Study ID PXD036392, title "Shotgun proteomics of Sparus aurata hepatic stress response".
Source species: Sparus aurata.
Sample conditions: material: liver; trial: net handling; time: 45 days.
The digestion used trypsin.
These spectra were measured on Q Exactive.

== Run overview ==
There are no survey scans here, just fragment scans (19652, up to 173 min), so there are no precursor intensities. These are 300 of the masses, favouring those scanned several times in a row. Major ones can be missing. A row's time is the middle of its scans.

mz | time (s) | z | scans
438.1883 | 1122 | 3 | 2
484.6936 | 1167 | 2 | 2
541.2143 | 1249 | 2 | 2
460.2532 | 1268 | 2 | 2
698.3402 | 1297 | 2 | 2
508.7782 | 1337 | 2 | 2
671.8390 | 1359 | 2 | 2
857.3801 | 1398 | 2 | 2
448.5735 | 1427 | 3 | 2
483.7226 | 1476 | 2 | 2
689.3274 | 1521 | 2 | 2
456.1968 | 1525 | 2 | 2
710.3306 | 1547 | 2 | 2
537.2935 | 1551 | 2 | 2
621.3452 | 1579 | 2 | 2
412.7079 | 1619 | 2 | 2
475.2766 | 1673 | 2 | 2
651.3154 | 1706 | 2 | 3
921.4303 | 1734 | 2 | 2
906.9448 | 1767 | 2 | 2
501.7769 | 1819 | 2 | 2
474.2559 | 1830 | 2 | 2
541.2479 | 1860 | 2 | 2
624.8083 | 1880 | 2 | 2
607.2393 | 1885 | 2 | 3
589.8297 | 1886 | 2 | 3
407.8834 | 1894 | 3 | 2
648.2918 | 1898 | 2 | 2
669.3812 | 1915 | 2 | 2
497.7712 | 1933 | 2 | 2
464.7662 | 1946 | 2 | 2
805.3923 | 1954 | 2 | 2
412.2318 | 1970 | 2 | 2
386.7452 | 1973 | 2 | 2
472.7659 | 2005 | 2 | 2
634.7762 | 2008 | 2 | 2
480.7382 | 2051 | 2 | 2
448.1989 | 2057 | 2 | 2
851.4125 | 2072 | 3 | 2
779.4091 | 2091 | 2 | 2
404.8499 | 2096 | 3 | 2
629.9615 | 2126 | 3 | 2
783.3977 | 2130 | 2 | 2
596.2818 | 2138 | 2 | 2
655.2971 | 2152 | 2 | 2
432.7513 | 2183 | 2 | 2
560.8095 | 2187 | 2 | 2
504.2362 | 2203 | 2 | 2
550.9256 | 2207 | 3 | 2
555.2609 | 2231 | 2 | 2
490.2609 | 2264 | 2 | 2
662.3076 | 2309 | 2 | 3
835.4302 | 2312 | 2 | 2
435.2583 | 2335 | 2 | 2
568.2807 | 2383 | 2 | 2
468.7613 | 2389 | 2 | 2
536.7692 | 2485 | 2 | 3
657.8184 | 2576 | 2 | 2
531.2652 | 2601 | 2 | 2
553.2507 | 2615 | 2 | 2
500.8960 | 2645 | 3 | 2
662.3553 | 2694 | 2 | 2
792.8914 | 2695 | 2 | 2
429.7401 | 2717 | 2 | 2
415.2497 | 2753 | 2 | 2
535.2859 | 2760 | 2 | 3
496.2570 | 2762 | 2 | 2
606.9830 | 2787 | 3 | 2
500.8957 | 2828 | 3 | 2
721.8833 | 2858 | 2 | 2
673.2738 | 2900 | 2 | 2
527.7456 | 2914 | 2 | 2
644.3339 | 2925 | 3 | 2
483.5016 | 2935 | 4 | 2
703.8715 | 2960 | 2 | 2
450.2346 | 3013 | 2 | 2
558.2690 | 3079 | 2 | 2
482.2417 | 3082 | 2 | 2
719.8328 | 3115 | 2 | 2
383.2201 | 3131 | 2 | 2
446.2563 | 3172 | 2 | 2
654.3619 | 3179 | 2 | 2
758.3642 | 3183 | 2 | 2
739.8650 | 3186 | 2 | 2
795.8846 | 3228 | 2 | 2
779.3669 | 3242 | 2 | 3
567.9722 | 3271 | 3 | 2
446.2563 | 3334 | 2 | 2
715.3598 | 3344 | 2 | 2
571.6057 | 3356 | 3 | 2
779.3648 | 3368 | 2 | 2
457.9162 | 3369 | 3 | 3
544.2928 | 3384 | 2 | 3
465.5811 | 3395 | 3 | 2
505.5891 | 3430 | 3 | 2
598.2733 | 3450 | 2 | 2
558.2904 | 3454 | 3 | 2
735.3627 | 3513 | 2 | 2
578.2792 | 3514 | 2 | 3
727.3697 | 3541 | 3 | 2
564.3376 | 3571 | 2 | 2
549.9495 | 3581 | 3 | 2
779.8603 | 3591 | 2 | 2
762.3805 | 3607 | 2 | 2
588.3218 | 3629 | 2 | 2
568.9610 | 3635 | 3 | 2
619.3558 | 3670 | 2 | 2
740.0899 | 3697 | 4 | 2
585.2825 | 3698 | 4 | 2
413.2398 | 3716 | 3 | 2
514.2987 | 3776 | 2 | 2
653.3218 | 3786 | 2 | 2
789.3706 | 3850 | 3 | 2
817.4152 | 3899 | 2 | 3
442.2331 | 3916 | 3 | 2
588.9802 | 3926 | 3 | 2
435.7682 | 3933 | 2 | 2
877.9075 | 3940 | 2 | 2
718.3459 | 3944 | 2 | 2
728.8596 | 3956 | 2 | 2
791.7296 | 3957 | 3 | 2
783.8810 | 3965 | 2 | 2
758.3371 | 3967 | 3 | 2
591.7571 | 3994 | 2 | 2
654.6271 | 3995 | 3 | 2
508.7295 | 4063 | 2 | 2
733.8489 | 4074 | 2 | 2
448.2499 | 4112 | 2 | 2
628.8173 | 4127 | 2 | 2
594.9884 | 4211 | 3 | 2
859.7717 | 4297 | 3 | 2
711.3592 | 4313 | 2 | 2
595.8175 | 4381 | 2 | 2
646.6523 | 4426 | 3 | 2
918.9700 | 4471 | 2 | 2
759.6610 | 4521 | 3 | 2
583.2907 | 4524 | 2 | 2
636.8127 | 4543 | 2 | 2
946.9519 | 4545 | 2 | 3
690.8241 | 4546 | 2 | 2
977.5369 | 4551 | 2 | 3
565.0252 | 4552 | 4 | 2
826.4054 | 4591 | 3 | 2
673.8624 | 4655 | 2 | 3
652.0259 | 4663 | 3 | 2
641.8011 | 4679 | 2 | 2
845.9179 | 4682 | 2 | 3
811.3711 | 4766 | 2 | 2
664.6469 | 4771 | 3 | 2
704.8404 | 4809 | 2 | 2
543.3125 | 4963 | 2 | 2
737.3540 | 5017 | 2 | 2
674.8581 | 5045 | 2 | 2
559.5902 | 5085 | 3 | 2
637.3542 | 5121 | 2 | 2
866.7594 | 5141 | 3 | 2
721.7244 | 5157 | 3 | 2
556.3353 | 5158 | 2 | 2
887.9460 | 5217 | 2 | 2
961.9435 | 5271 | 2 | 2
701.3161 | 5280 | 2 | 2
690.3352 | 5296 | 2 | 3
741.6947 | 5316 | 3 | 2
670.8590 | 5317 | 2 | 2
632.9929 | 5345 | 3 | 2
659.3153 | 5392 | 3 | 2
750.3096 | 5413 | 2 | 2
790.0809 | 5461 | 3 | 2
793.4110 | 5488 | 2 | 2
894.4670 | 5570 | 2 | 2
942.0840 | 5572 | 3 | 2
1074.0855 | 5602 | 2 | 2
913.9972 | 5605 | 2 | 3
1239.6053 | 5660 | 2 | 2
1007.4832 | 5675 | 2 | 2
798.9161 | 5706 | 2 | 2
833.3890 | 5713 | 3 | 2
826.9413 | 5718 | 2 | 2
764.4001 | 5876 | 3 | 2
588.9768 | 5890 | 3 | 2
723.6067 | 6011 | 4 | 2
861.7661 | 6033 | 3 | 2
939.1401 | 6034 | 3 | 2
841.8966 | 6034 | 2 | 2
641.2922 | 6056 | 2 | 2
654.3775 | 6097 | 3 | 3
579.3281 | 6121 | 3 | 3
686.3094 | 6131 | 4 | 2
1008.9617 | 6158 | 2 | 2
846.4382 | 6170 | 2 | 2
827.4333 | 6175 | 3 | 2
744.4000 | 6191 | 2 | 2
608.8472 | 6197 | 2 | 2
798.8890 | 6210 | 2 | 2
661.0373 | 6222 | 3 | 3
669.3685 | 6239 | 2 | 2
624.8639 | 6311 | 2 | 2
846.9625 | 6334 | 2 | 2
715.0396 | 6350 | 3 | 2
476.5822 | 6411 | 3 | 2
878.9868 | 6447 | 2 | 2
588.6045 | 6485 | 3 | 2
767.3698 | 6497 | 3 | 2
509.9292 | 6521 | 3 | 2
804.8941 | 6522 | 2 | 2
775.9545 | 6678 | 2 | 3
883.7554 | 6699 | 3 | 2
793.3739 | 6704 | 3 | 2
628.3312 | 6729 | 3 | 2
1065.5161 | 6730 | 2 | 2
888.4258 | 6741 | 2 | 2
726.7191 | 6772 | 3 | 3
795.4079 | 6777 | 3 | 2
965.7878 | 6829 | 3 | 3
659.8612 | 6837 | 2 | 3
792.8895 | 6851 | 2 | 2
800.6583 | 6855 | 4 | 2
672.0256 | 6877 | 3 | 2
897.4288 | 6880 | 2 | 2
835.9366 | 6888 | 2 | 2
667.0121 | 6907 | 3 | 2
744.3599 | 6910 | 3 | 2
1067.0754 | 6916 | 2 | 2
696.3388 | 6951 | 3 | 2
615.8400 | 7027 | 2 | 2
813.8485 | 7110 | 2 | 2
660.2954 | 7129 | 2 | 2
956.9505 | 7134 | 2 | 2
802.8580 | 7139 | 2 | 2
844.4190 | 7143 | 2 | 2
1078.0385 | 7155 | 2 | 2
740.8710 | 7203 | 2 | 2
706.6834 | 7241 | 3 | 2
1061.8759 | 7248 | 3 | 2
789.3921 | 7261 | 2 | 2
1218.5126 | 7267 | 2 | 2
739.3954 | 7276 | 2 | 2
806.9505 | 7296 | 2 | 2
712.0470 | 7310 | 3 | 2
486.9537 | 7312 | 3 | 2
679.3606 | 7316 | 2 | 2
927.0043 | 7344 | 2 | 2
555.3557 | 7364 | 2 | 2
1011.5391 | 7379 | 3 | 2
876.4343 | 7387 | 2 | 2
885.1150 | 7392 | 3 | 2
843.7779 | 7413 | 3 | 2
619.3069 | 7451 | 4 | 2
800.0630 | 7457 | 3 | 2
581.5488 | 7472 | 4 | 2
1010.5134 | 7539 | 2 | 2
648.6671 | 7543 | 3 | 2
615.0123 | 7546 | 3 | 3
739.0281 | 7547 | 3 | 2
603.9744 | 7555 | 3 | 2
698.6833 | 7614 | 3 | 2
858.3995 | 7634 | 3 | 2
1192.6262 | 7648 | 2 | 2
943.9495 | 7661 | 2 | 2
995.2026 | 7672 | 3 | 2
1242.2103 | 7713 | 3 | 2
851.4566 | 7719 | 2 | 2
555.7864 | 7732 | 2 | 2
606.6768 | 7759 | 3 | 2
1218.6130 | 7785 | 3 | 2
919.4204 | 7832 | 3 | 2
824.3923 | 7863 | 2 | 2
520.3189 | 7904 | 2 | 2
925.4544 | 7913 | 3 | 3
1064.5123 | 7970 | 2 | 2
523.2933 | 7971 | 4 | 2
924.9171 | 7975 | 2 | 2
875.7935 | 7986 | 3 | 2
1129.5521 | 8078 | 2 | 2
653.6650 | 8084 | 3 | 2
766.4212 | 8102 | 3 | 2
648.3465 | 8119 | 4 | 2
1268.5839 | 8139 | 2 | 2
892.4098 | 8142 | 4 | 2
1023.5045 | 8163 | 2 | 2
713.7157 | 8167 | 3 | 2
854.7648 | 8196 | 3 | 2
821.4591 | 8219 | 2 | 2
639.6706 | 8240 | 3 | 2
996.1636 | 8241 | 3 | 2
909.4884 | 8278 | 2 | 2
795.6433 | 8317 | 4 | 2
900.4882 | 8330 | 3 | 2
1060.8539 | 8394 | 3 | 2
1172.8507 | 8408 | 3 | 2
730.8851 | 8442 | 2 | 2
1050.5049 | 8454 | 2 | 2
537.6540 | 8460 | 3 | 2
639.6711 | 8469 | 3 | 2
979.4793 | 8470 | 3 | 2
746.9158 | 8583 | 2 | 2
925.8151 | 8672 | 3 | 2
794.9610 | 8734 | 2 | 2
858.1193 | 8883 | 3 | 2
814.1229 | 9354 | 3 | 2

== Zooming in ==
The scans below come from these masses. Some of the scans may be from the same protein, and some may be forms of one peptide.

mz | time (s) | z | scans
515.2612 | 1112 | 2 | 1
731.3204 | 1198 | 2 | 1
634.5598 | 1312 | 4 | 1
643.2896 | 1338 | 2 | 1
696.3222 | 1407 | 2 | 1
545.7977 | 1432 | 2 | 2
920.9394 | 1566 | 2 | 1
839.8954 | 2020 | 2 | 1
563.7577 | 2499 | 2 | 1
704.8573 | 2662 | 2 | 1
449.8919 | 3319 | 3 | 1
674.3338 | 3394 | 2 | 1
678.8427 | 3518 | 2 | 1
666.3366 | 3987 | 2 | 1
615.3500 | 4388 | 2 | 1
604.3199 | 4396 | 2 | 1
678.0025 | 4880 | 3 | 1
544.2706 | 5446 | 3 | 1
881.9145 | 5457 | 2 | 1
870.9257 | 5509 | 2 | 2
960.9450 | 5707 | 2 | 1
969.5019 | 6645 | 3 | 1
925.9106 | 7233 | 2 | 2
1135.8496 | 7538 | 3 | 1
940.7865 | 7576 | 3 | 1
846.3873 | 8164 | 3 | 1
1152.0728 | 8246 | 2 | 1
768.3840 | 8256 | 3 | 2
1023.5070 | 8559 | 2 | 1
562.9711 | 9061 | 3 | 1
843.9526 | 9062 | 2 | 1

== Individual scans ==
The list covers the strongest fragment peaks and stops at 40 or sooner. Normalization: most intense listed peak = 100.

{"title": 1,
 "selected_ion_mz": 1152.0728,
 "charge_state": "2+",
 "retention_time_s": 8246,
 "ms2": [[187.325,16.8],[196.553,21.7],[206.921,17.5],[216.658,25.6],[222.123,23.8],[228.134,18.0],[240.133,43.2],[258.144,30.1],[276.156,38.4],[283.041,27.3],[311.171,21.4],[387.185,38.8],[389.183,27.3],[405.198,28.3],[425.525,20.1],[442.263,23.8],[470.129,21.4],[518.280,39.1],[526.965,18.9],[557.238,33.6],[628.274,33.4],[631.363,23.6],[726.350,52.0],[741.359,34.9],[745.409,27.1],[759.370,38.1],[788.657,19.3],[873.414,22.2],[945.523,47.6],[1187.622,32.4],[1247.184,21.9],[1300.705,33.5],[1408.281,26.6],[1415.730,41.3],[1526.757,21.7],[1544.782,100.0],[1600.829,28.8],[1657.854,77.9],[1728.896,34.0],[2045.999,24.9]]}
Putative IDs: {"EKMDAAIEDLNQSLNLLEEK": 0.99}
From: glutathione transferase (gstt1a, A0A671X715)
Assigned peaks: y2 276.16, y3 405.20, y4 518.28, y5 631.36, y6 745.41, y8 945.52, y10 1187.62, y11 1300.71, y12 1415.73, y13 1544.78, y14 1657.85, y15 1728.90, y18 2046.00, b2 258.14, b3 389.18, b7 759.37, y3-H2O 387.19, y13-H2O 1526.76, b2-H2O 240.13, b5-H2O 557.24, b6-H2O 628.27, b7-H2O 741.36, LN internal 228.13

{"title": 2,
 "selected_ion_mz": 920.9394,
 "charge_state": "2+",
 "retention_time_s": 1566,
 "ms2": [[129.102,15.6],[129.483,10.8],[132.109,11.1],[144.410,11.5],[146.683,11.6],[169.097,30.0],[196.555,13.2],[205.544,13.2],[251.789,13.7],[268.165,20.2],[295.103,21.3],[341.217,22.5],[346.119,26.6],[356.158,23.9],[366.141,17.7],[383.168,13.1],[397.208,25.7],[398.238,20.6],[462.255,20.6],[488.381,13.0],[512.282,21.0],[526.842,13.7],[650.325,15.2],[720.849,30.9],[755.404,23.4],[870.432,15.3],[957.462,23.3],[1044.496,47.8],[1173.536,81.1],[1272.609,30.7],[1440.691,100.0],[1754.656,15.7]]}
Putative IDs: {"AANGSPAVESSDATANGPPK": 0.99}
From: Valine--tRNA ligase (VARS1, A0A671YKS2)
Assigned peaks: y3 341.22, y4 398.24, y5 512.28, y8 755.40, y9 870.43, y10 957.46, y11 1044.50, y12 1173.54, y13 1272.61, y15 1440.69, y15++ 720.85, y1-H2O 129.10, b5-H2O 383.17, b8-H2O 650.33, PA internal 169.10, PAV internal 268.17, NGSP internal 356.16, PAVE internal 397.21

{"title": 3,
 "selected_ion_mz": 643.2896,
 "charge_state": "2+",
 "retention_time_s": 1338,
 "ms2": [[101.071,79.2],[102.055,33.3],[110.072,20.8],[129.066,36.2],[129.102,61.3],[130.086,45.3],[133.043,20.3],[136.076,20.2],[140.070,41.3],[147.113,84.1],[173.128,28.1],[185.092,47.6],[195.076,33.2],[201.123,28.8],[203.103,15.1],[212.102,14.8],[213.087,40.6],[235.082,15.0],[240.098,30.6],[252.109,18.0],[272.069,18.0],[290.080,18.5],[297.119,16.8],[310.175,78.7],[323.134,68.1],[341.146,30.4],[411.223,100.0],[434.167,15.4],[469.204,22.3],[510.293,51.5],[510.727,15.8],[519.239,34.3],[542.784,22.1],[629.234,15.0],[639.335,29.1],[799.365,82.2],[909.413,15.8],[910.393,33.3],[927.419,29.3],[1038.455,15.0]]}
Putative IDs: {"ETQQC[Carbamidomethyl]EVTYK": 0.99}
From: Queuosine 5'-phosphate N-glycosylase/hydrolase (QNG1, A0A671V6G0)
Assigned peaks: y1 147.11, y2 310.18, y3 411.22, y4 510.29, y5 639.34, y6 799.37, y7 927.42, y1-H2O 129.10, y1-NH3 130.09, y7-H2O 909.41, y7-NH3 910.39, y8-NH3 1038.46, y8-H2O++ 519.24, b2-H2O 213.09, b3-H2O 341.15, b4-H2O 469.20, b5-H2O 629.23, a1 102.06, a2 203.10, VT-CO internal 173.13, VT internal 201.12, C[Carbamidomethyl]E-H2O internal 272.07, C[Carbamidomethyl]E internal 290.08, Q immonium 101.07, C(cam) immonium 133.04, Y immonium 136.08

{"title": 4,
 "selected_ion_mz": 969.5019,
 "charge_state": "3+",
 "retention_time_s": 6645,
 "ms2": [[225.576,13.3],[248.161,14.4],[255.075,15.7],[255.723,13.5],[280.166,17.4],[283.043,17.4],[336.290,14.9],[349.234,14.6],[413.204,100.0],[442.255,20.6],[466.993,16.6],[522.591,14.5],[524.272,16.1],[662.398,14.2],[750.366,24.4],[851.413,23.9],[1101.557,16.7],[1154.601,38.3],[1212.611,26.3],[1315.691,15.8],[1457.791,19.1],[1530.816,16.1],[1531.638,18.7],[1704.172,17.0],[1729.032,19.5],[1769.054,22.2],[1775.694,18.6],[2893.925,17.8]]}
Putative IDs: {"SVPTVDPTLLNAQQQGGVHLTPEEFTK": 0.60}
From: Vacuolar protein sorting-associated protein VTA1 homolog (VTA1, A0A671TWW8), if the peptide is right
Assigned peaks: y2 248.16, y4 524.27, y6 750.37, y7 851.41, y9 1101.56, y21++ 1154.60, PTVD internal 413.20

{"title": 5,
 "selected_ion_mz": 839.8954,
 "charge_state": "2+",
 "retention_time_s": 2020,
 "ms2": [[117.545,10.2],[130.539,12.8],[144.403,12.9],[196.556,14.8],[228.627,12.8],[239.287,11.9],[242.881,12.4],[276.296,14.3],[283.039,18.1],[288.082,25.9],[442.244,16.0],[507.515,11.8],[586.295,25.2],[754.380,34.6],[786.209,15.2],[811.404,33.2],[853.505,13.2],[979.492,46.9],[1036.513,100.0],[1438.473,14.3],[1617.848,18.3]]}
Putative IDs: {"DGDVGAQGPAGPAGPAGER": 0.90}
From: Collagen, type I, alpha 1a (col1a1a, A0A671YMN4)
Assigned peaks: y6 586.30, y8 754.38, y9 811.40, y11 979.49, y12 1036.51, b3 288.08

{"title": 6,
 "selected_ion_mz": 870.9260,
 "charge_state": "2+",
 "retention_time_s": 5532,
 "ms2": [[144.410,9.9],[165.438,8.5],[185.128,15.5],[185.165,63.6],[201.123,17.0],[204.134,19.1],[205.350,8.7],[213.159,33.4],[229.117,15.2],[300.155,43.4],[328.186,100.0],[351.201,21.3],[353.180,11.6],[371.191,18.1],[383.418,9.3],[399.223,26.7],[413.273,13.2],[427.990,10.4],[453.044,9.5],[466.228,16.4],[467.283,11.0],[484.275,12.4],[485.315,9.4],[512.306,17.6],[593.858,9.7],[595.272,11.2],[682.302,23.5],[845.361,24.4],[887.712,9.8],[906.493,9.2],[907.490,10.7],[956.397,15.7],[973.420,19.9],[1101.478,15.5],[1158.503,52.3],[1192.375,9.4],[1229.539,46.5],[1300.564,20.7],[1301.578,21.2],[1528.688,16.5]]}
Putative IDs: {"LVDLAAGQQYSEDFGK": 0.99}
From: glutathione transferase (gstt1a, A0A671X715)
Assigned peaks: y2 204.13, y3 351.20, y4 466.23, y5 595.27, y6 682.30, y7 845.36, y8 973.42, y9 1101.48, y10 1158.50, y11 1229.54, y14 1528.69, b2 213.16, b3 328.19, b5 512.31, y8-NH3 956.40, a2 185.17, LA internal 185.13, DL-CO internal 201.12, DL internal 229.12, DLA internal 300.16, DLAA internal 371.19, VDLA internal 399.22

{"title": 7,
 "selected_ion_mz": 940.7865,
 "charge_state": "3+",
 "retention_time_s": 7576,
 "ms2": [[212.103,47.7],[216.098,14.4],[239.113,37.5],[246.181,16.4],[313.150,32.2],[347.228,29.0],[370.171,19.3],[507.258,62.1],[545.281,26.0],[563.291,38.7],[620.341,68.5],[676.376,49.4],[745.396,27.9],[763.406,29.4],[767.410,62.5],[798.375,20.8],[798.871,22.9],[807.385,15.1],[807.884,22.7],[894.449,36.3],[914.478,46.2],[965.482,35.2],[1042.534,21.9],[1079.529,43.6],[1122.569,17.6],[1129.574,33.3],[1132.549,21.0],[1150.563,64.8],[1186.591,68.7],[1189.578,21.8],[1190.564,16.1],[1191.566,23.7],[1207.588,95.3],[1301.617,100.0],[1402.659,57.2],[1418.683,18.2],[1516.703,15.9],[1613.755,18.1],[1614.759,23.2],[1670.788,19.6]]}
Putative IDs: {"HTGPGILSMANAGPNTN[Deamidated]GSQFFLC[Carbamidomethyl]TVK": 0.99}
From: Peptidyl-prolyl cis-trans isomerase (LOC115592636, A0A671YKH6)
Assigned peaks: y2 246.18, y3 347.23, y4 507.26, y5 620.34, y6 767.41, y7 914.48, y8 1042.53, y9 1129.57, y10 1186.59, y11 1301.62, y12 1402.66, y13 1516.70, y14 1613.76, y14++ 807.39, y15 1670.79, b2 239.11, b6 563.29, b7 676.38, b8 763.41, b9 894.45, b10 965.48, b11 1079.53, b12 1150.56, b13 1207.59, b15 1418.68, y14-H2O++ 798.38, y14-NH3++ 798.87, b6-H2O 545.28, b8-H2O 745.40, b12-H2O 1132.55, b13-H2O 1189.58, b13-NH3 1190.56, a12 1122.57, PN internal 212.10, NT internal 216.10, PNT internal 313.15, GPNT internal 370.17, y14++ isotope 807.88, y14 isotope 1614.76

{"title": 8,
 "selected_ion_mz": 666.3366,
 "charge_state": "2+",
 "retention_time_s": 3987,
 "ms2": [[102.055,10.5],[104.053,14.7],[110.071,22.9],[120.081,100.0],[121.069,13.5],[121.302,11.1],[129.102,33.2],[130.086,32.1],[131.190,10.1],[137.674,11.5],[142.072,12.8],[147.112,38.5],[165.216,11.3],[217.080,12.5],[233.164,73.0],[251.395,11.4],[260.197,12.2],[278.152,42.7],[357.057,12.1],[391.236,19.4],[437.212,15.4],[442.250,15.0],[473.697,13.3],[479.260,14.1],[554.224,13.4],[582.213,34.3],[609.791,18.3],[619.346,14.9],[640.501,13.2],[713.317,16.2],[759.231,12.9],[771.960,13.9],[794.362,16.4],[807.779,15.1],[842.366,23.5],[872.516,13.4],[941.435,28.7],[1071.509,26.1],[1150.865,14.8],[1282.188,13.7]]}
Putative IDs: {"LFDEAHEVIMK": 0.99}
From: glutathione transferase (gstt1a, A0A671X715)
Assigned peaks: y1 147.11, y2 278.15, y3 391.24, y5 619.35, y9 1071.51, y10++ 609.79, b6 713.32, b7 842.37, b8 941.44, y1-H2O 129.10, y1-NH3 130.09, a2 233.16, AHEV internal 437.21, HEVI internal 479.26, E immonium 102.06, M immonium 104.05, H immonium 110.07, F immonium 120.08

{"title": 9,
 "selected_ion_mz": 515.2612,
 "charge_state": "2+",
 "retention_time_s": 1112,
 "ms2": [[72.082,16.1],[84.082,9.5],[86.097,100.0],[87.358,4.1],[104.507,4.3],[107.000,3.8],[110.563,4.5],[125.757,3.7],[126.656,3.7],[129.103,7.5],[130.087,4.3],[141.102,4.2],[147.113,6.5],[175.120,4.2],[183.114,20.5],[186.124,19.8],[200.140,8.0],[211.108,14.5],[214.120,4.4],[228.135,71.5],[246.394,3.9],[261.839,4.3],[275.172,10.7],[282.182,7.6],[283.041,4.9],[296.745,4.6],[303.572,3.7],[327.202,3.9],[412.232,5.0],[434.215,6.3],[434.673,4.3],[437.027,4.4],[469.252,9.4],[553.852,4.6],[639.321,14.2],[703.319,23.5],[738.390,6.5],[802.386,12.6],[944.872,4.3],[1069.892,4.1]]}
Putative IDs: {"LNVSM[Oxidation]GHGAK": 0.99}
From: Cytosolic non-specific dipeptidase (CNDP2, A0A671W6L7)
Assigned peaks: y1 147.11, y3 275.17, y4 412.23, y5 469.25, y7 703.32, y8 802.39, b2 228.14, b3 327.20, y1-H2O 129.10, y1-NH3 130.09, y7-CH4SO 639.32, y8-CH4SO 738.39, b2-NH3 211.11, a2 200.14, NV-CO internal 186.12, NV internal 214.12, V immonium 72.08, K-NH3 immonium 84.08, L/I immonium 86.10

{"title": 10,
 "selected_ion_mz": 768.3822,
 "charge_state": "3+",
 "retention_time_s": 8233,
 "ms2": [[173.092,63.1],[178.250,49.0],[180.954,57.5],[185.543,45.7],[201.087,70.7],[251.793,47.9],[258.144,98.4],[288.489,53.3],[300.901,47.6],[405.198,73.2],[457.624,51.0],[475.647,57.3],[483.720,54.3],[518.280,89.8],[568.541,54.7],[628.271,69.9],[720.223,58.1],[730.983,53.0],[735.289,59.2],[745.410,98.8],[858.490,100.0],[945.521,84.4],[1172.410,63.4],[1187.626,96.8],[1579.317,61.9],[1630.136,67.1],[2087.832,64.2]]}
The same neutral mass as scan 1, in a different charge state and at about the same time. Shared peaks include that scan's b2, y3, y4, y6, y8 and y10.
Putative IDs: {"EKMDAAIEDLNQSLNLLEEK": 0.90}
From: glutathione transferase (gstt1a, A0A671X715)
Assigned peaks: y3 405.20, y4 518.28, y6 745.41, y7 858.49, y8 945.52, y10 1187.63, b2 258.14, b6-H2O 628.27

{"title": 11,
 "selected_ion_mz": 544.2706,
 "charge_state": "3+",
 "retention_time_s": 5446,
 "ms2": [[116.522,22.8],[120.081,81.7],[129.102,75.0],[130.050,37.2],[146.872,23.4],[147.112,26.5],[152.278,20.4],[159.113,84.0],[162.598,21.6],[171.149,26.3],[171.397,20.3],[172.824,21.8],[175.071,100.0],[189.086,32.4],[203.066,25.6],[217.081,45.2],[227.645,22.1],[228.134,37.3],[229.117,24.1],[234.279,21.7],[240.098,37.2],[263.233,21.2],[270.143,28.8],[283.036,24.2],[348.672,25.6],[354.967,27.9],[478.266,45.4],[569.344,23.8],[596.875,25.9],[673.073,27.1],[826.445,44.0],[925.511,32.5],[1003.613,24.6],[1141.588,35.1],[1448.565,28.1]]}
Putative IDs: {"DSTSVSEVQEFFKK": 0.90}
From: Protein disulfide-isomerase A4 (PDIA4, A0A671WKI0)
Assigned peaks: y1 147.11, y4 569.34, y6 826.45, y7 925.51, y9 1141.59, b2 203.07, y1-H2O 129.10, a2 175.07, F immonium 120.08

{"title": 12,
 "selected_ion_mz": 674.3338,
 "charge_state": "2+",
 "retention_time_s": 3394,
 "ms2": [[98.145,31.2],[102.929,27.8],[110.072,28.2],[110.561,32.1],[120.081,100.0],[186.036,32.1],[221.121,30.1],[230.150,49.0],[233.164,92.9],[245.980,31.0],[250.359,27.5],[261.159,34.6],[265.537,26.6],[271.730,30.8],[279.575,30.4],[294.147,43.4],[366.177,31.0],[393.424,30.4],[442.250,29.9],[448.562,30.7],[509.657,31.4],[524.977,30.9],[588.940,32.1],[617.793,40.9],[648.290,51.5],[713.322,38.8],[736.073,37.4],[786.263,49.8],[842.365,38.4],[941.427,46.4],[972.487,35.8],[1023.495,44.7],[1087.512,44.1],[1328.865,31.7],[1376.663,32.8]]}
Against scan 8, the neutral mass is about 15.99 Da heavier. The peaks in common include that scan's b6, b7 and b8. Moved by the same mass, divided by the ion's charge: scan 8's y2 to 294.15, y9 to 1087.51, y10++ to 617.79.
Putative IDs: {"LFDEAHEVIM[Oxidation]K": 0.99}
From: glutathione transferase (gstt1a, A0A671X715)
Assigned peaks: y2 294.15, y8 972.49, y9 1087.51, y10++ 617.79, b2 261.16, b6 713.32, b7 842.37, b8 941.43, y2-CH4SO 230.15, a2 233.16, HEV internal 366.18, H immonium 110.07, F immonium 120.08

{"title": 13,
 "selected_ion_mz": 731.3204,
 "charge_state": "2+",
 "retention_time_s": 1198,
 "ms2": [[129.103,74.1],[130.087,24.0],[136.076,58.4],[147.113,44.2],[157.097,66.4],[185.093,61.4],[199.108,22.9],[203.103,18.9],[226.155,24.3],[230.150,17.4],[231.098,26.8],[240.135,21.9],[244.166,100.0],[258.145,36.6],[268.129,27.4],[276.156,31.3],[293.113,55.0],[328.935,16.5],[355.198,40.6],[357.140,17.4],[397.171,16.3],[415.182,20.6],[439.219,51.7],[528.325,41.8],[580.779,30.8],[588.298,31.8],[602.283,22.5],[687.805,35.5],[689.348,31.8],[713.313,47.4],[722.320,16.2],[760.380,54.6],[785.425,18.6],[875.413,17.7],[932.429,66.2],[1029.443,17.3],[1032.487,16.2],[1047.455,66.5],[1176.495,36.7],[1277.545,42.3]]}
Putative IDs: {"SPTEDGDATSQEPK": 0.99}
From: AP-3 complex subunit delta-1 (AP3D1, A0A671VKA3)
Assigned peaks: y1 147.11, y2 244.17, y5 588.30, y6 689.35, y7 760.38, y8 875.41, y9 932.43, y10 1047.46, y11 1176.50, y12 1277.55, y13++ 687.81, b2 185.09, b4 415.18, y1-H2O 129.10, y1-NH3 130.09, y2-H2O 226.16, y3-H2O 355.20, y10-H2O 1029.44, b3-H2O 268.13, b4-H2O 397.17, a2 157.10, a3 258.15, precursor-H2O++ 722.32, PT internal 199.11, TE-CO internal 203.10, TE internal 231.10

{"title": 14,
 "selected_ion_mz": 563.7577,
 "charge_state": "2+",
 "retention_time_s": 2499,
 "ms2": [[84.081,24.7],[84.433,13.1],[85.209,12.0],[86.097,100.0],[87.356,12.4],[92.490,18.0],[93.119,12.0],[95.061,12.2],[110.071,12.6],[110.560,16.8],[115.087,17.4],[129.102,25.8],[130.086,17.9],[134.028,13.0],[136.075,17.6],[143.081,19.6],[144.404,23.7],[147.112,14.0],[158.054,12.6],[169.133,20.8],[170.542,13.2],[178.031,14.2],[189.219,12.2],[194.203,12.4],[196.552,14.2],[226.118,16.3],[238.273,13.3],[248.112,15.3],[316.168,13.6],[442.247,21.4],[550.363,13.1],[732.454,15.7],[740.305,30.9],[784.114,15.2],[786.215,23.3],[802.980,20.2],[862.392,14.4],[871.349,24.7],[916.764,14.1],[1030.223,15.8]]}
Putative IDs: {"AALMGEDYEK": 0.90}
From: Protein kinase C and casein kinase substrate in neurons 2 (PACSIN2, A0A671VY08)
Assigned peaks: y1 147.11, y6 740.31, y7 871.35, b2 143.08, y1-H2O 129.10, y1-NH3 130.09, a2 115.09, ALM internal 316.17, K-NH3 immonium 84.08, L/I immonium 86.10, Y immonium 136.08

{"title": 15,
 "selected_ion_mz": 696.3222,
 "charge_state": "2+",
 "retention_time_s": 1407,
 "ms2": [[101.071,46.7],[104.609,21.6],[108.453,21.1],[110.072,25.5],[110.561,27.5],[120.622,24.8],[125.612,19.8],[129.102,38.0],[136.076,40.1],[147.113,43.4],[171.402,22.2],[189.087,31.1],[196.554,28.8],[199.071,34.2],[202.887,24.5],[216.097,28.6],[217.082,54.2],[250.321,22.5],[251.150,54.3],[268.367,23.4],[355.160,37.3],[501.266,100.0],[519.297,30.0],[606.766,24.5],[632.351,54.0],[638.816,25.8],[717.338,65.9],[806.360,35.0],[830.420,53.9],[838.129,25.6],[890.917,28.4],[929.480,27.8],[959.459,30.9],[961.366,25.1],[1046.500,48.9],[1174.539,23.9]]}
Putative IDs: {"SEQSELSEPEQK via the M+1 peak": 0.99}
From: MHC class I alpha antigen (Spau-UAA, Q38LF7)
Assigned peaks: y1 147.11, y4 501.27, y6 717.34, y7 830.42, y8 959.46, y9 1046.50, y10 1174.54, b2 217.08, y1-H2O 129.10, b2-H2O 199.07, a2 189.09, PEQ internal 355.16, Q immonium 101.07

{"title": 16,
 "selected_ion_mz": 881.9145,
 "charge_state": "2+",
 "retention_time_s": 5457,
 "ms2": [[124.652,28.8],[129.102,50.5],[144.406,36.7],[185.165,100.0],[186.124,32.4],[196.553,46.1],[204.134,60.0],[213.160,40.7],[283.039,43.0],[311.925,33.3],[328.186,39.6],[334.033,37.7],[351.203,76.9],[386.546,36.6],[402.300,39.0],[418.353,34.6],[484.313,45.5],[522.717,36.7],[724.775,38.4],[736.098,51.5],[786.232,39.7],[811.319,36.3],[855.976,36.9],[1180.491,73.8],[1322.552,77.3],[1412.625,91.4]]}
Putative IDs: {"LVDLAAGQQYSEDFGK with a sodium ion in place of a proton (+21.982 Da); the site is not settled": 0.40}
From: glutathione transferase (gstt1a, A0A671X715), if the peptide is right
Assigned peaks: y2 204.13, y3 351.20, y10 1180.49, y12 1322.55, b2 213.16, b3 328.19, b13 1412.63, y1-H2O 129.10, y2-H2O 186.12, a2 185.17

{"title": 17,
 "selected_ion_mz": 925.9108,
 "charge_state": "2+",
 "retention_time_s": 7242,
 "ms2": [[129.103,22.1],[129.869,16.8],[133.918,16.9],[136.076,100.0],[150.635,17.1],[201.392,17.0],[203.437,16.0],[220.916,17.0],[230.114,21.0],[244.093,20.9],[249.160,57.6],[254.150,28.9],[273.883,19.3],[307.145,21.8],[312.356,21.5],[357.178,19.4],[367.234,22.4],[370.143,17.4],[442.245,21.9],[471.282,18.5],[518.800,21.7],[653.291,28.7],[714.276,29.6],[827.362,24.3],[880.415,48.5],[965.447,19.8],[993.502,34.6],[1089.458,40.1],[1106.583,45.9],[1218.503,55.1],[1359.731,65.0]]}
Putative IDs: {"LYENIEFDLDEYC[Carbamidomethyl]K": 0.90}
From: Cytosolic non-specific dipeptidase (CNDP2, A0A671W6L7)
Assigned peaks: y2 307.15, y5 714.28, y6 827.36, y8 1089.46, y9 1218.50, y1-H2O 129.10, a2 249.16, ENI internal 357.18, Y immonium 136.08

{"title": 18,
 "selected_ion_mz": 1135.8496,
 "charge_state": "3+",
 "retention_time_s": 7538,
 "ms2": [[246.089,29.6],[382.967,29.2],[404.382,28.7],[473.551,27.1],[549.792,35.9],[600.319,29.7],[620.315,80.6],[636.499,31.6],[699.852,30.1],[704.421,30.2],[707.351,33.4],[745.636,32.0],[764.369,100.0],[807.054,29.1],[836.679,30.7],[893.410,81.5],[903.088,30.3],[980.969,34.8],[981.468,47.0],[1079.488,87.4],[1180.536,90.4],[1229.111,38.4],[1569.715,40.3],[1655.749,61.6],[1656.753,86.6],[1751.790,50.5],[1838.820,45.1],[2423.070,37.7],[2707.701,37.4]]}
Putative IDs: {"FDNTNRMELGNLYSPEAC[Carbamidomethyl]LTWEGSPYQGR": 0.90}
From: NTF2-related export protein (LOC115578888, A0A671U1T9)
Assigned peaks: y5 620.32, y6 707.35, y7 764.37, y8 893.41, y9 1079.49, y10 1180.54, b14 1655.75, b14 isotope 1656.75

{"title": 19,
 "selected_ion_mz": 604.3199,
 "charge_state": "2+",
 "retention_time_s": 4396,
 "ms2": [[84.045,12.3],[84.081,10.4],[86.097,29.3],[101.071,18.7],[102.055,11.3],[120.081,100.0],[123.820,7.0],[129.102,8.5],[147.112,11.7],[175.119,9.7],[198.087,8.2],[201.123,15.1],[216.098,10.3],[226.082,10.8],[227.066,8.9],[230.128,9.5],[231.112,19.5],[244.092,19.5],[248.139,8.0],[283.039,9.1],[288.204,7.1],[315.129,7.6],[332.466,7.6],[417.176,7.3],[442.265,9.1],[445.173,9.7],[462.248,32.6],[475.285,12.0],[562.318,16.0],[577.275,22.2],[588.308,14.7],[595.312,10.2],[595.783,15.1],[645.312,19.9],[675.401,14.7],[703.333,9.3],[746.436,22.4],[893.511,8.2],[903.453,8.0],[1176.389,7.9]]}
Putative IDs: {"QDAFALSSQLK": 0.99}
From: Acetyl-CoA acyltransferase 1 (ACAA1, A0A671VMM4)
Assigned peaks: y1 147.11, y4 475.29, y5 562.32, y6 675.40, y7 746.44, y8 893.51, b2 244.09, b3 315.13, y1-H2O 129.10, b2-H2O 226.08, b2-NH3 227.07, b4-NH3 445.17, a1 101.07, a2 216.10, precursor-H2O++ 595.31, LS internal 201.12, Q-NH3 immonium 84.05, K-NH3 immonium 84.08, L/I immonium 86.10, F immonium 120.08

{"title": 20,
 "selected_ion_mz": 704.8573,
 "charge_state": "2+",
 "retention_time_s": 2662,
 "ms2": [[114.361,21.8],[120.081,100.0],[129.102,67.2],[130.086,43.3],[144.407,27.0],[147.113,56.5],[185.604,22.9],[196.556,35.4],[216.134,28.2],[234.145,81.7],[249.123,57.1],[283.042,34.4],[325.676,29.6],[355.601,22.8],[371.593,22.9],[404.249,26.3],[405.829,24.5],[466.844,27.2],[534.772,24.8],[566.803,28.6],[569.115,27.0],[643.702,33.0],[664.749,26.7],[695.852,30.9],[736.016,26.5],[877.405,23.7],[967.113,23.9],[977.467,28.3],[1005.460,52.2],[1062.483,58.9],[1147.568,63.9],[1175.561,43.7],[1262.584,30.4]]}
Putative IDs: {"FEGGDRTLEGLSK": 0.90}
From: Protein disulfide-isomerase A4 (PDIA4, A0A671WKI0)
Assigned peaks: y1 147.11, y2 234.15, y4 404.25, y11++ 566.80, b9 1005.46, b10 1062.48, b11 1175.56, y1-H2O 129.10, y1-NH3 130.09, y2-H2O 216.13, a2 249.12, a9 977.47, a11 1147.57, precursor-H2O++ 695.85, F immonium 120.08

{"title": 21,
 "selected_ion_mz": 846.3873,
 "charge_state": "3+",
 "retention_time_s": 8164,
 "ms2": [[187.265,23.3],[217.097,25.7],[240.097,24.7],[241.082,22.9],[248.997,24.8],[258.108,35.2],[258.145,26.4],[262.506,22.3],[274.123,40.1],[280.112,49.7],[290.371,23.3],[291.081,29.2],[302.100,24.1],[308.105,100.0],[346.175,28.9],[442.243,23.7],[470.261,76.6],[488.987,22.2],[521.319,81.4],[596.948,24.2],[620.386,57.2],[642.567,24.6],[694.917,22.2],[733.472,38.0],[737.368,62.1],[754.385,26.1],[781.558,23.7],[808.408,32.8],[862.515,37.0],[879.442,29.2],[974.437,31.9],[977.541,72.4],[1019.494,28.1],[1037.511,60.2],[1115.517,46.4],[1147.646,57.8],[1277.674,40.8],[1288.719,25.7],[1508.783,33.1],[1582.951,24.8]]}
Putative IDs: {"FC[Carbamidomethyl]FEGMEESGSEGLDELVFARK": 0.90}
From: Cytosolic non-specific dipeptidase (CNDP2, A0A671W6L7)
Assigned peaks: y4 521.32, y5 620.39, y6 733.47, y7 862.52, y8 977.54, y10 1147.65, y14++ 754.39, y20++ 1115.52, b2 308.11, a2 280.11

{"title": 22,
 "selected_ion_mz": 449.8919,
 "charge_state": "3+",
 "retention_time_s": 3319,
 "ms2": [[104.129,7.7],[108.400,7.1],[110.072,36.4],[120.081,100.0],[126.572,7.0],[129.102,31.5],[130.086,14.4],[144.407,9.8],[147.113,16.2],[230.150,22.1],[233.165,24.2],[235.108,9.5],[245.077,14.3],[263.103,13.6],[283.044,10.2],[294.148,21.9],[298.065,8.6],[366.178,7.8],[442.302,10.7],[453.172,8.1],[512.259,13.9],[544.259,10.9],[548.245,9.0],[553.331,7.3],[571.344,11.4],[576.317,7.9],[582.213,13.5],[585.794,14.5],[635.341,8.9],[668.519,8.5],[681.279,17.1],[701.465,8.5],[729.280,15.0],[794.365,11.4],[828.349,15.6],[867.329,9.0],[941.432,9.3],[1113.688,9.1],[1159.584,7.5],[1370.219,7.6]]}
Relative to scan 8, the neutral mass is about 16.00 Da heavier. Recurring here: that scan's b8 and y1. Shifted by that mass: scan 8's y2 to 294.15, y5 to 635.34.
Putative IDs: {"LFDEAHEVIM[Oxidation]K": 0.99}
From: glutathione transferase (gstt1a, A0A671X715)
Assigned peaks: y1 147.11, y2 294.15, y5 635.34, y9++ 544.26, b8 941.43, y1-H2O 129.10, y1-NH3 130.09, y2-CH4SO 230.15, y4-CH4SO 442.30, y5-CH4SO 571.34, y9-CH4SO++ 512.26, a2 233.17, FD-CO internal 235.11, DE internal 245.08, FD internal 263.10, HEV internal 366.18, DEAH internal 453.17, H immonium 110.07, F immonium 120.08

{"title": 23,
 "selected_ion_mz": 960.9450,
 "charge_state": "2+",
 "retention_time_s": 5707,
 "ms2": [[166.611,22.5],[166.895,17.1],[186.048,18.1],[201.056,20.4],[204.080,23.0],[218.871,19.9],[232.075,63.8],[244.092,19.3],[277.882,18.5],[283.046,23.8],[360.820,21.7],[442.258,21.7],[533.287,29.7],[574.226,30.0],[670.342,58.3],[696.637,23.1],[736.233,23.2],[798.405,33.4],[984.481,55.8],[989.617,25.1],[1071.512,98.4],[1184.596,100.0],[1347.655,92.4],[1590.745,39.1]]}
Putative IDs: {"AC[Carbamidomethyl]VNEYLSWQHMNLR": 0.99}
From: glutathione transferase (gstt1a, A0A671X715)
Assigned peaks: y4 533.29, y5 670.34, y6 798.41, y7 984.48, y8 1071.51, y9 1184.60, y10 1347.66, y12 1590.75, b2 232.08, b5 574.23, a2 204.08, NE internal 244.09

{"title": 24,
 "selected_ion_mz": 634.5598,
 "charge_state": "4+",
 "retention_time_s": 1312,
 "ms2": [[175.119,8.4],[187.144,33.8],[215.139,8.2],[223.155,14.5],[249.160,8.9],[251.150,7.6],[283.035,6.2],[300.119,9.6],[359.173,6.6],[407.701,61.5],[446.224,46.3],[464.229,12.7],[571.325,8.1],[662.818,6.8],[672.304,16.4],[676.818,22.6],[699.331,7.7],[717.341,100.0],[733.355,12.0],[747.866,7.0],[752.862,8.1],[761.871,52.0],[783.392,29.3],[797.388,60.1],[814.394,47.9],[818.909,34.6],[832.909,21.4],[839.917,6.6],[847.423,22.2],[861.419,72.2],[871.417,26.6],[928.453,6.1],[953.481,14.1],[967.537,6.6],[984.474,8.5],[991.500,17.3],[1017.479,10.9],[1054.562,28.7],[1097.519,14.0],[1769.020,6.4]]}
Putative IDs: {"GNRGETGPAGRP[Oxidation]GELGAAGPP[Oxidation]GTP[Oxidation]GEK": 0.35}
From: Collagen, type I, alpha 1a (col1a1a, A0A671YMN4), if the peptide is right
Assigned peaks: y4 446.22, y7 717.34, y7++ 359.17, y8 814.39, y8++ 407.70, y9 871.42, b7 672.30, b14++ 676.82, b15++ 733.36, b16++ 761.87, b17++ 797.39, b18++ 832.91, b19++ 861.42, y7-H2O 699.33, b16-H2O++ 752.86, P[Oxidation]GE internal 300.12

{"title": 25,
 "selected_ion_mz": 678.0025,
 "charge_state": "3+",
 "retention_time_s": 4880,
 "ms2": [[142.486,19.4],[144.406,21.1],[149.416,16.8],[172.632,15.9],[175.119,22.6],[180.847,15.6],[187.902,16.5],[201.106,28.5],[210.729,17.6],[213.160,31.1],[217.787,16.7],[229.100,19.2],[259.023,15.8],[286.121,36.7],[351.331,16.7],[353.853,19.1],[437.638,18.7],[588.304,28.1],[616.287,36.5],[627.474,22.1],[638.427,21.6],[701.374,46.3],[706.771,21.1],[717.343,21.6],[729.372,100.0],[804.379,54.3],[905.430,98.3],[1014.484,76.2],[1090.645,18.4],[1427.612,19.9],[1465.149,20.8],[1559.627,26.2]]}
Putative IDs: {"ARDC[Carbamidomethyl]IIPMGITSENVAER": 0.90}
From: Acetyl-CoA acyltransferase 1 (ACAA1, A0A671VMM4)
Assigned peaks: y1 175.12, y5 588.30, y6 717.34, y7 804.38, y8 905.43, b5 616.29, b6 729.37, b9 1014.48, a6 701.37, PM-CO internal 201.11, PM internal 229.10, PMG internal 286.12

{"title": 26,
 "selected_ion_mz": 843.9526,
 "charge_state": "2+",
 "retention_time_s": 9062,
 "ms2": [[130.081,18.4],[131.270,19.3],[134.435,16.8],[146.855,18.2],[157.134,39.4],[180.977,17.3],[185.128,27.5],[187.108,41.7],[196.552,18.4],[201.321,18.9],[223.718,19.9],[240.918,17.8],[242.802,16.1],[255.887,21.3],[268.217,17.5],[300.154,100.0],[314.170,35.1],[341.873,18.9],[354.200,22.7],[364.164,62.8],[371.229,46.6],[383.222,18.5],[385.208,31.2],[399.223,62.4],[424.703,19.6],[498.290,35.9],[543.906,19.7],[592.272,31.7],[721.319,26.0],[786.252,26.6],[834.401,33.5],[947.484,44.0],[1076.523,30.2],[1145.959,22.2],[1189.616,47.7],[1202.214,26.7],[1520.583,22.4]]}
Putative IDs: {"ALDVVIELLEDIGC[Carbamidomethyl]K": 0.99}
From: PYD and CARD domain containing (LOC115567534, A0A671Y314)
Assigned peaks: y3 364.16, y5 592.27, y6 721.32, y7 834.40, y8 947.48, y9 1076.52, y10 1189.62, b2 185.13, b3 300.15, b4 399.22, b5 498.29, a2 157.13, a4 371.23, DVV internal 314.17

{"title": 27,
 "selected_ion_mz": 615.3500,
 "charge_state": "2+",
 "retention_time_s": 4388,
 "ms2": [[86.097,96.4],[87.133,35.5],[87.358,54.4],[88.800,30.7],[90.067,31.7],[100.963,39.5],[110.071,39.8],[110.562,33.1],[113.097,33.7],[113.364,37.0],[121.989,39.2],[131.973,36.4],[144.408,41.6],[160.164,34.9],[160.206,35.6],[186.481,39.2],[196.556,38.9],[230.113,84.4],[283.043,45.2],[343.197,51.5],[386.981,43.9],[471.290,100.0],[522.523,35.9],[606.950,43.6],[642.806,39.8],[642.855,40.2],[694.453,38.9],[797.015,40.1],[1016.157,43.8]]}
Putative IDs: {"TQLMALTPQVK": 0.90}
From: E3 UFM1-protein ligase 1 (UFL1, A0A671U920)
Assigned peaks: y4 471.29, b2 230.11, b3 343.20, L/I immonium 86.10

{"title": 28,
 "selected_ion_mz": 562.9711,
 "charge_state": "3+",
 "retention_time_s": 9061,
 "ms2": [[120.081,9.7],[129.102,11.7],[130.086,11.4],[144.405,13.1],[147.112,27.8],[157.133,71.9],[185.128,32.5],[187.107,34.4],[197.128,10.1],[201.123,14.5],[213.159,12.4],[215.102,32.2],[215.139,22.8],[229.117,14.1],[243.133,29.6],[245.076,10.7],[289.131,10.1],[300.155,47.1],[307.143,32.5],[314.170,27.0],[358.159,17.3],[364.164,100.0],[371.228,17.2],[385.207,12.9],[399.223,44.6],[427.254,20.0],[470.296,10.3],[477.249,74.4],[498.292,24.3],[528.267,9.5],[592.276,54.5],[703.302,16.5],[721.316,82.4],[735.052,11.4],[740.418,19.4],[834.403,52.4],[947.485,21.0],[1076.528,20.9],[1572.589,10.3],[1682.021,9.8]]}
Same neutral mass as scan 26, at another charge and at about the same time. Shared peaks include that scan's b4, b5, y3, y5, y6, y7, y8 and y9.
Putative IDs: {"ALDVVIELLEDIGC[Carbamidomethyl]K": 0.99}
From: PYD and CARD domain containing (LOC115567534, A0A671Y314)
Assigned peaks: y1 147.11, y2 307.14, y3 364.16, y4 477.25, y5 592.28, y6 721.32, y7 834.40, y8 947.49, y9 1076.53, b2 185.13, b3 300.16, b4 399.22, b5 498.29, b7 740.42, y1-H2O 129.10, y1-NH3 130.09, y2-H2O 289.13, y6-H2O 703.30, a2 157.13, a4 371.23, a5 470.30, DV-CO internal 187.11, LD-CO internal 201.12, VI internal 213.16, DV internal 215.10, IE-CO internal 215.14, LD internal 229.12, IE internal 243.13, ED internal 245.08, DVV internal 314.17, LED internal 358.16, LDVV internal 427.25

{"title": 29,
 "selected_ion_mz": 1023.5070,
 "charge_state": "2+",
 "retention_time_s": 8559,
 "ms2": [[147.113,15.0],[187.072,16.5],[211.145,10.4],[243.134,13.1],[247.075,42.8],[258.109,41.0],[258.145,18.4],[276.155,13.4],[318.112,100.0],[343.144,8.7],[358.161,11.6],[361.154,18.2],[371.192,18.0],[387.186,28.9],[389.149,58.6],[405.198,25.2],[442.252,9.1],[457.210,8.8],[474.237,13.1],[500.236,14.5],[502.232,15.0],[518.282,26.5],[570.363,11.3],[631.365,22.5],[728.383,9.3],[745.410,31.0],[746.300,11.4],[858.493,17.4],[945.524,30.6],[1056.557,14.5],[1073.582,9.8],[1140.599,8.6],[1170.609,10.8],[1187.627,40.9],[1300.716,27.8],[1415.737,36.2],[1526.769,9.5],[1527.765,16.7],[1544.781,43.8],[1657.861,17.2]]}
Compared with scan 10, the neutral mass is about 257.13 Da lighter. Shared peaks include scan 10's y3, y4, y6, y7, y8 and y10.
Putative IDs: {"MDAAIEDLNQSLNLLEEK": 0.99}
From: glutathione transferase (gstt1a, A0A671X715)
Assigned peaks: y1 147.11, y2 276.16, y3 405.20, y4 518.28, y5 631.37, y6 745.41, y7 858.49, y8 945.52, y9 1073.58, y10 1187.63, y11 1300.72, y12 1415.74, y13 1544.78, y14 1657.86, b2 247.08, b3 318.11, b4 389.15, b5 502.23, b7 746.30, y2-H2O 258.15, y3-H2O 387.19, y6-NH3 728.38, y9-NH3 1056.56, y10-NH3 1170.61, y13-H2O 1526.77, y13-NH3 1527.77, a4 361.15, a5 474.24, DA internal 187.07, IE internal 243.13, DAA internal 258.11, IED internal 358.16, DAAI internal 371.19

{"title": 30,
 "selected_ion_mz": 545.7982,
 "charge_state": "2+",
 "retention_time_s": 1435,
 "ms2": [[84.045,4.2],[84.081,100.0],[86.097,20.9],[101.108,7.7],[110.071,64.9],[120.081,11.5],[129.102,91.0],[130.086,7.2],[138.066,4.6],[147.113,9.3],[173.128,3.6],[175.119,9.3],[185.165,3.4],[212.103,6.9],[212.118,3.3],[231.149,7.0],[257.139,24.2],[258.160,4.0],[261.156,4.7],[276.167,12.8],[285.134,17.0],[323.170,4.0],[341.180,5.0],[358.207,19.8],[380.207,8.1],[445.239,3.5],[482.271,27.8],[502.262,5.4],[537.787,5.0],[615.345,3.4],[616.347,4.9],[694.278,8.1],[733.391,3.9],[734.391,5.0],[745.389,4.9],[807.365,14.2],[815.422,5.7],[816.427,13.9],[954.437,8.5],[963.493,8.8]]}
Putative IDs: {"KFAELGSPNK": 0.99}
From: Cytosolic non-specific dipeptidase (CNDP2, A0A671W6L7)
Assigned peaks: y1 147.11, y2 261.16, y3 358.21, y4 445.24, y5 502.26, y6 615.35, y8 815.42, b2 276.17, b7 733.39, y1-H2O 129.10, y1-NH3 130.09, y3-NH3 341.18, b2-H2O 258.16, a1 101.11, E-H2O immonium 84.05, K-NH3 immonium 84.08, L/I immonium 86.10, F immonium 120.08

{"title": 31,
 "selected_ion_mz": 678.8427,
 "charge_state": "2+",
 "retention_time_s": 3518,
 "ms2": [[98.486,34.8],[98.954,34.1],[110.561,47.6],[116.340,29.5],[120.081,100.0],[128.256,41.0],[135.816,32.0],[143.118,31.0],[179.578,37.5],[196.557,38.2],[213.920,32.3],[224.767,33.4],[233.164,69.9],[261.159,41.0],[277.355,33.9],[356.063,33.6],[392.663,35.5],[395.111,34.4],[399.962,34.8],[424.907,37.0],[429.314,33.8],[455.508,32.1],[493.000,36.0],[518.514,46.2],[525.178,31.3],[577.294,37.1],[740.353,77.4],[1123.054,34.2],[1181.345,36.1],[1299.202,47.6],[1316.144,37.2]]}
Putative IDs: {"FLEQVYGQSASK": 0.90}
From: Solute carrier organic anion transporter family member (LOC115595510, A0A671Y4N4)
Assigned peaks: y6 577.29, y7 740.35, b2 261.16, a2 233.16, F immonium 120.08

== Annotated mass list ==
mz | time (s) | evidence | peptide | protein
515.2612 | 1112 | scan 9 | LNVSM[Oxidation]GHGAK | CNDP2
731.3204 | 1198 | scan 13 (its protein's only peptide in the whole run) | SPTEDGDATSQEPK | AP3D1 (rests on one peptide)
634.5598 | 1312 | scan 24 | GNRGETGPAGRP[Oxidation]GELGAAGPP[Oxidation]GTP[Oxidation]GEK (only a guess) | col1a1a, if the peptide is right
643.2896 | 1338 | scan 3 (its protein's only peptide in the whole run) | ETQQC[Carbamidomethyl]EVTYK | QNG1 (rests on one peptide)
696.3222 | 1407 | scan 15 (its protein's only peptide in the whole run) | SEQSELSEPEQK via the M+1 peak | Spau-UAA (rests on one peptide)
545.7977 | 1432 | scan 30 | KFAELGSPNK | CNDP2
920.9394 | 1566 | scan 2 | AANGSPAVESSDATANGPPK | VARS1
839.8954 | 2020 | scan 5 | DGDVGAQGPAGPAGPAGER | col1a1a
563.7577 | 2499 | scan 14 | AALMGEDYEK | PACSIN2
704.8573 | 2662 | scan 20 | FEGGDRTLEGLSK | PDIA4
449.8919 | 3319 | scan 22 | LFDEAHEVIM[Oxidation]K | gstt1a
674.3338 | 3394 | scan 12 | LFDEAHEVIM[Oxidation]K | gstt1a
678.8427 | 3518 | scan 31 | FLEQVYGQSASK | Solute carrier organic anion transporter family member (A0A671Y4N4)
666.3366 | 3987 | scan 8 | LFDEAHEVIMK | gstt1a
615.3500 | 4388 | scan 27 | TQLMALTPQVK | UFL1
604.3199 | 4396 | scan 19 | QDAFALSSQLK | ACAA1
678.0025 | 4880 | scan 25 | ARDC[Carbamidomethyl]IIPMGITSENVAER | ACAA1
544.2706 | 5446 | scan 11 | DSTSVSEVQEFFKK | PDIA4
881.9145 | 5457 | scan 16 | LVDLAAGQQYSEDFGK with a sodium ion in place of a proton (+21.982 Da); the site is not settled (only a guess) | gstt1a, if the peptide is right
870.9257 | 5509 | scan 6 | LVDLAAGQQYSEDFGK | gstt1a
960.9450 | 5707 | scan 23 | AC[Carbamidomethyl]VNEYLSWQHMNLR | gstt1a
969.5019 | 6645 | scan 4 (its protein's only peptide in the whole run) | SVPTVDPTLLNAQQQGGVHLTPEEFTK (uncertain) | VTA1, if the peptide is right (rests on one peptide)
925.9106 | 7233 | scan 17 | LYENIEFDLDEYC[Carbamidomethyl]K | CNDP2
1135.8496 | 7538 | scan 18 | FDNTNRMELGNLYSPEAC[Carbamidomethyl]LTWEGSPYQGR | NTF2-related export protein (A0A671U1T9)
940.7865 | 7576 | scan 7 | HTGPGILSMANAGPNTN[Deamidated]GSQFFLC[Carbamidomethyl]TVK | Peptidyl-prolyl cis-trans isomerase (A0A671YKH6)
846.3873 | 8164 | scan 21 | FC[Carbamidomethyl]FEGMEESGSEGLDELVFARK | CNDP2
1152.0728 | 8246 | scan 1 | EKMDAAIEDLNQSLNLLEEK | gstt1a
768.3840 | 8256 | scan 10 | EKMDAAIEDLNQSLNLLEEK | gstt1a
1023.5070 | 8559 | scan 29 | MDAAIEDLNQSLNLLEEK | gstt1a
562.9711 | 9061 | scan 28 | ALDVVIELLEDIGC[Carbamidomethyl]K | PYD and CARD domain containing (A0A671Y314)
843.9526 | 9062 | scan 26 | ALDVVIELLEDIGC[Carbamidomethyl]K | PYD and CARD domain containing (A0A671Y314)

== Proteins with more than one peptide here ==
- Scans 1, 6, 8, 10, 12, 22, 23 and 29: 5 peptides of glutathione transferase (gstt1a, A0A671X715). These scans cover residues 70-85, 133-147, 171-190 and 246-256 of its 282 residues. Scan 16 may belong here too.
- Scans 9, 17, 21 and 30: 4 peptides of Cytosolic non-specific dipeptidase (CNDP2, A0A671W6L7). These scans cover residues 160-181, 276-289 and 364-383 of its 474 residues.
- Scans 11 and 20: 2 peptides of Protein disulfide-isomerase A4 (PDIA4, A0A671WKI0). These scans cover residues 373-386 and 612-624 of its 640 residues.
- Scans 19 and 25: 2 peptides of Acetyl-CoA acyltransferase 1 (ACAA1, A0A671VMM4). These scans cover residues 172-189 and 197-207 of its 422 residues.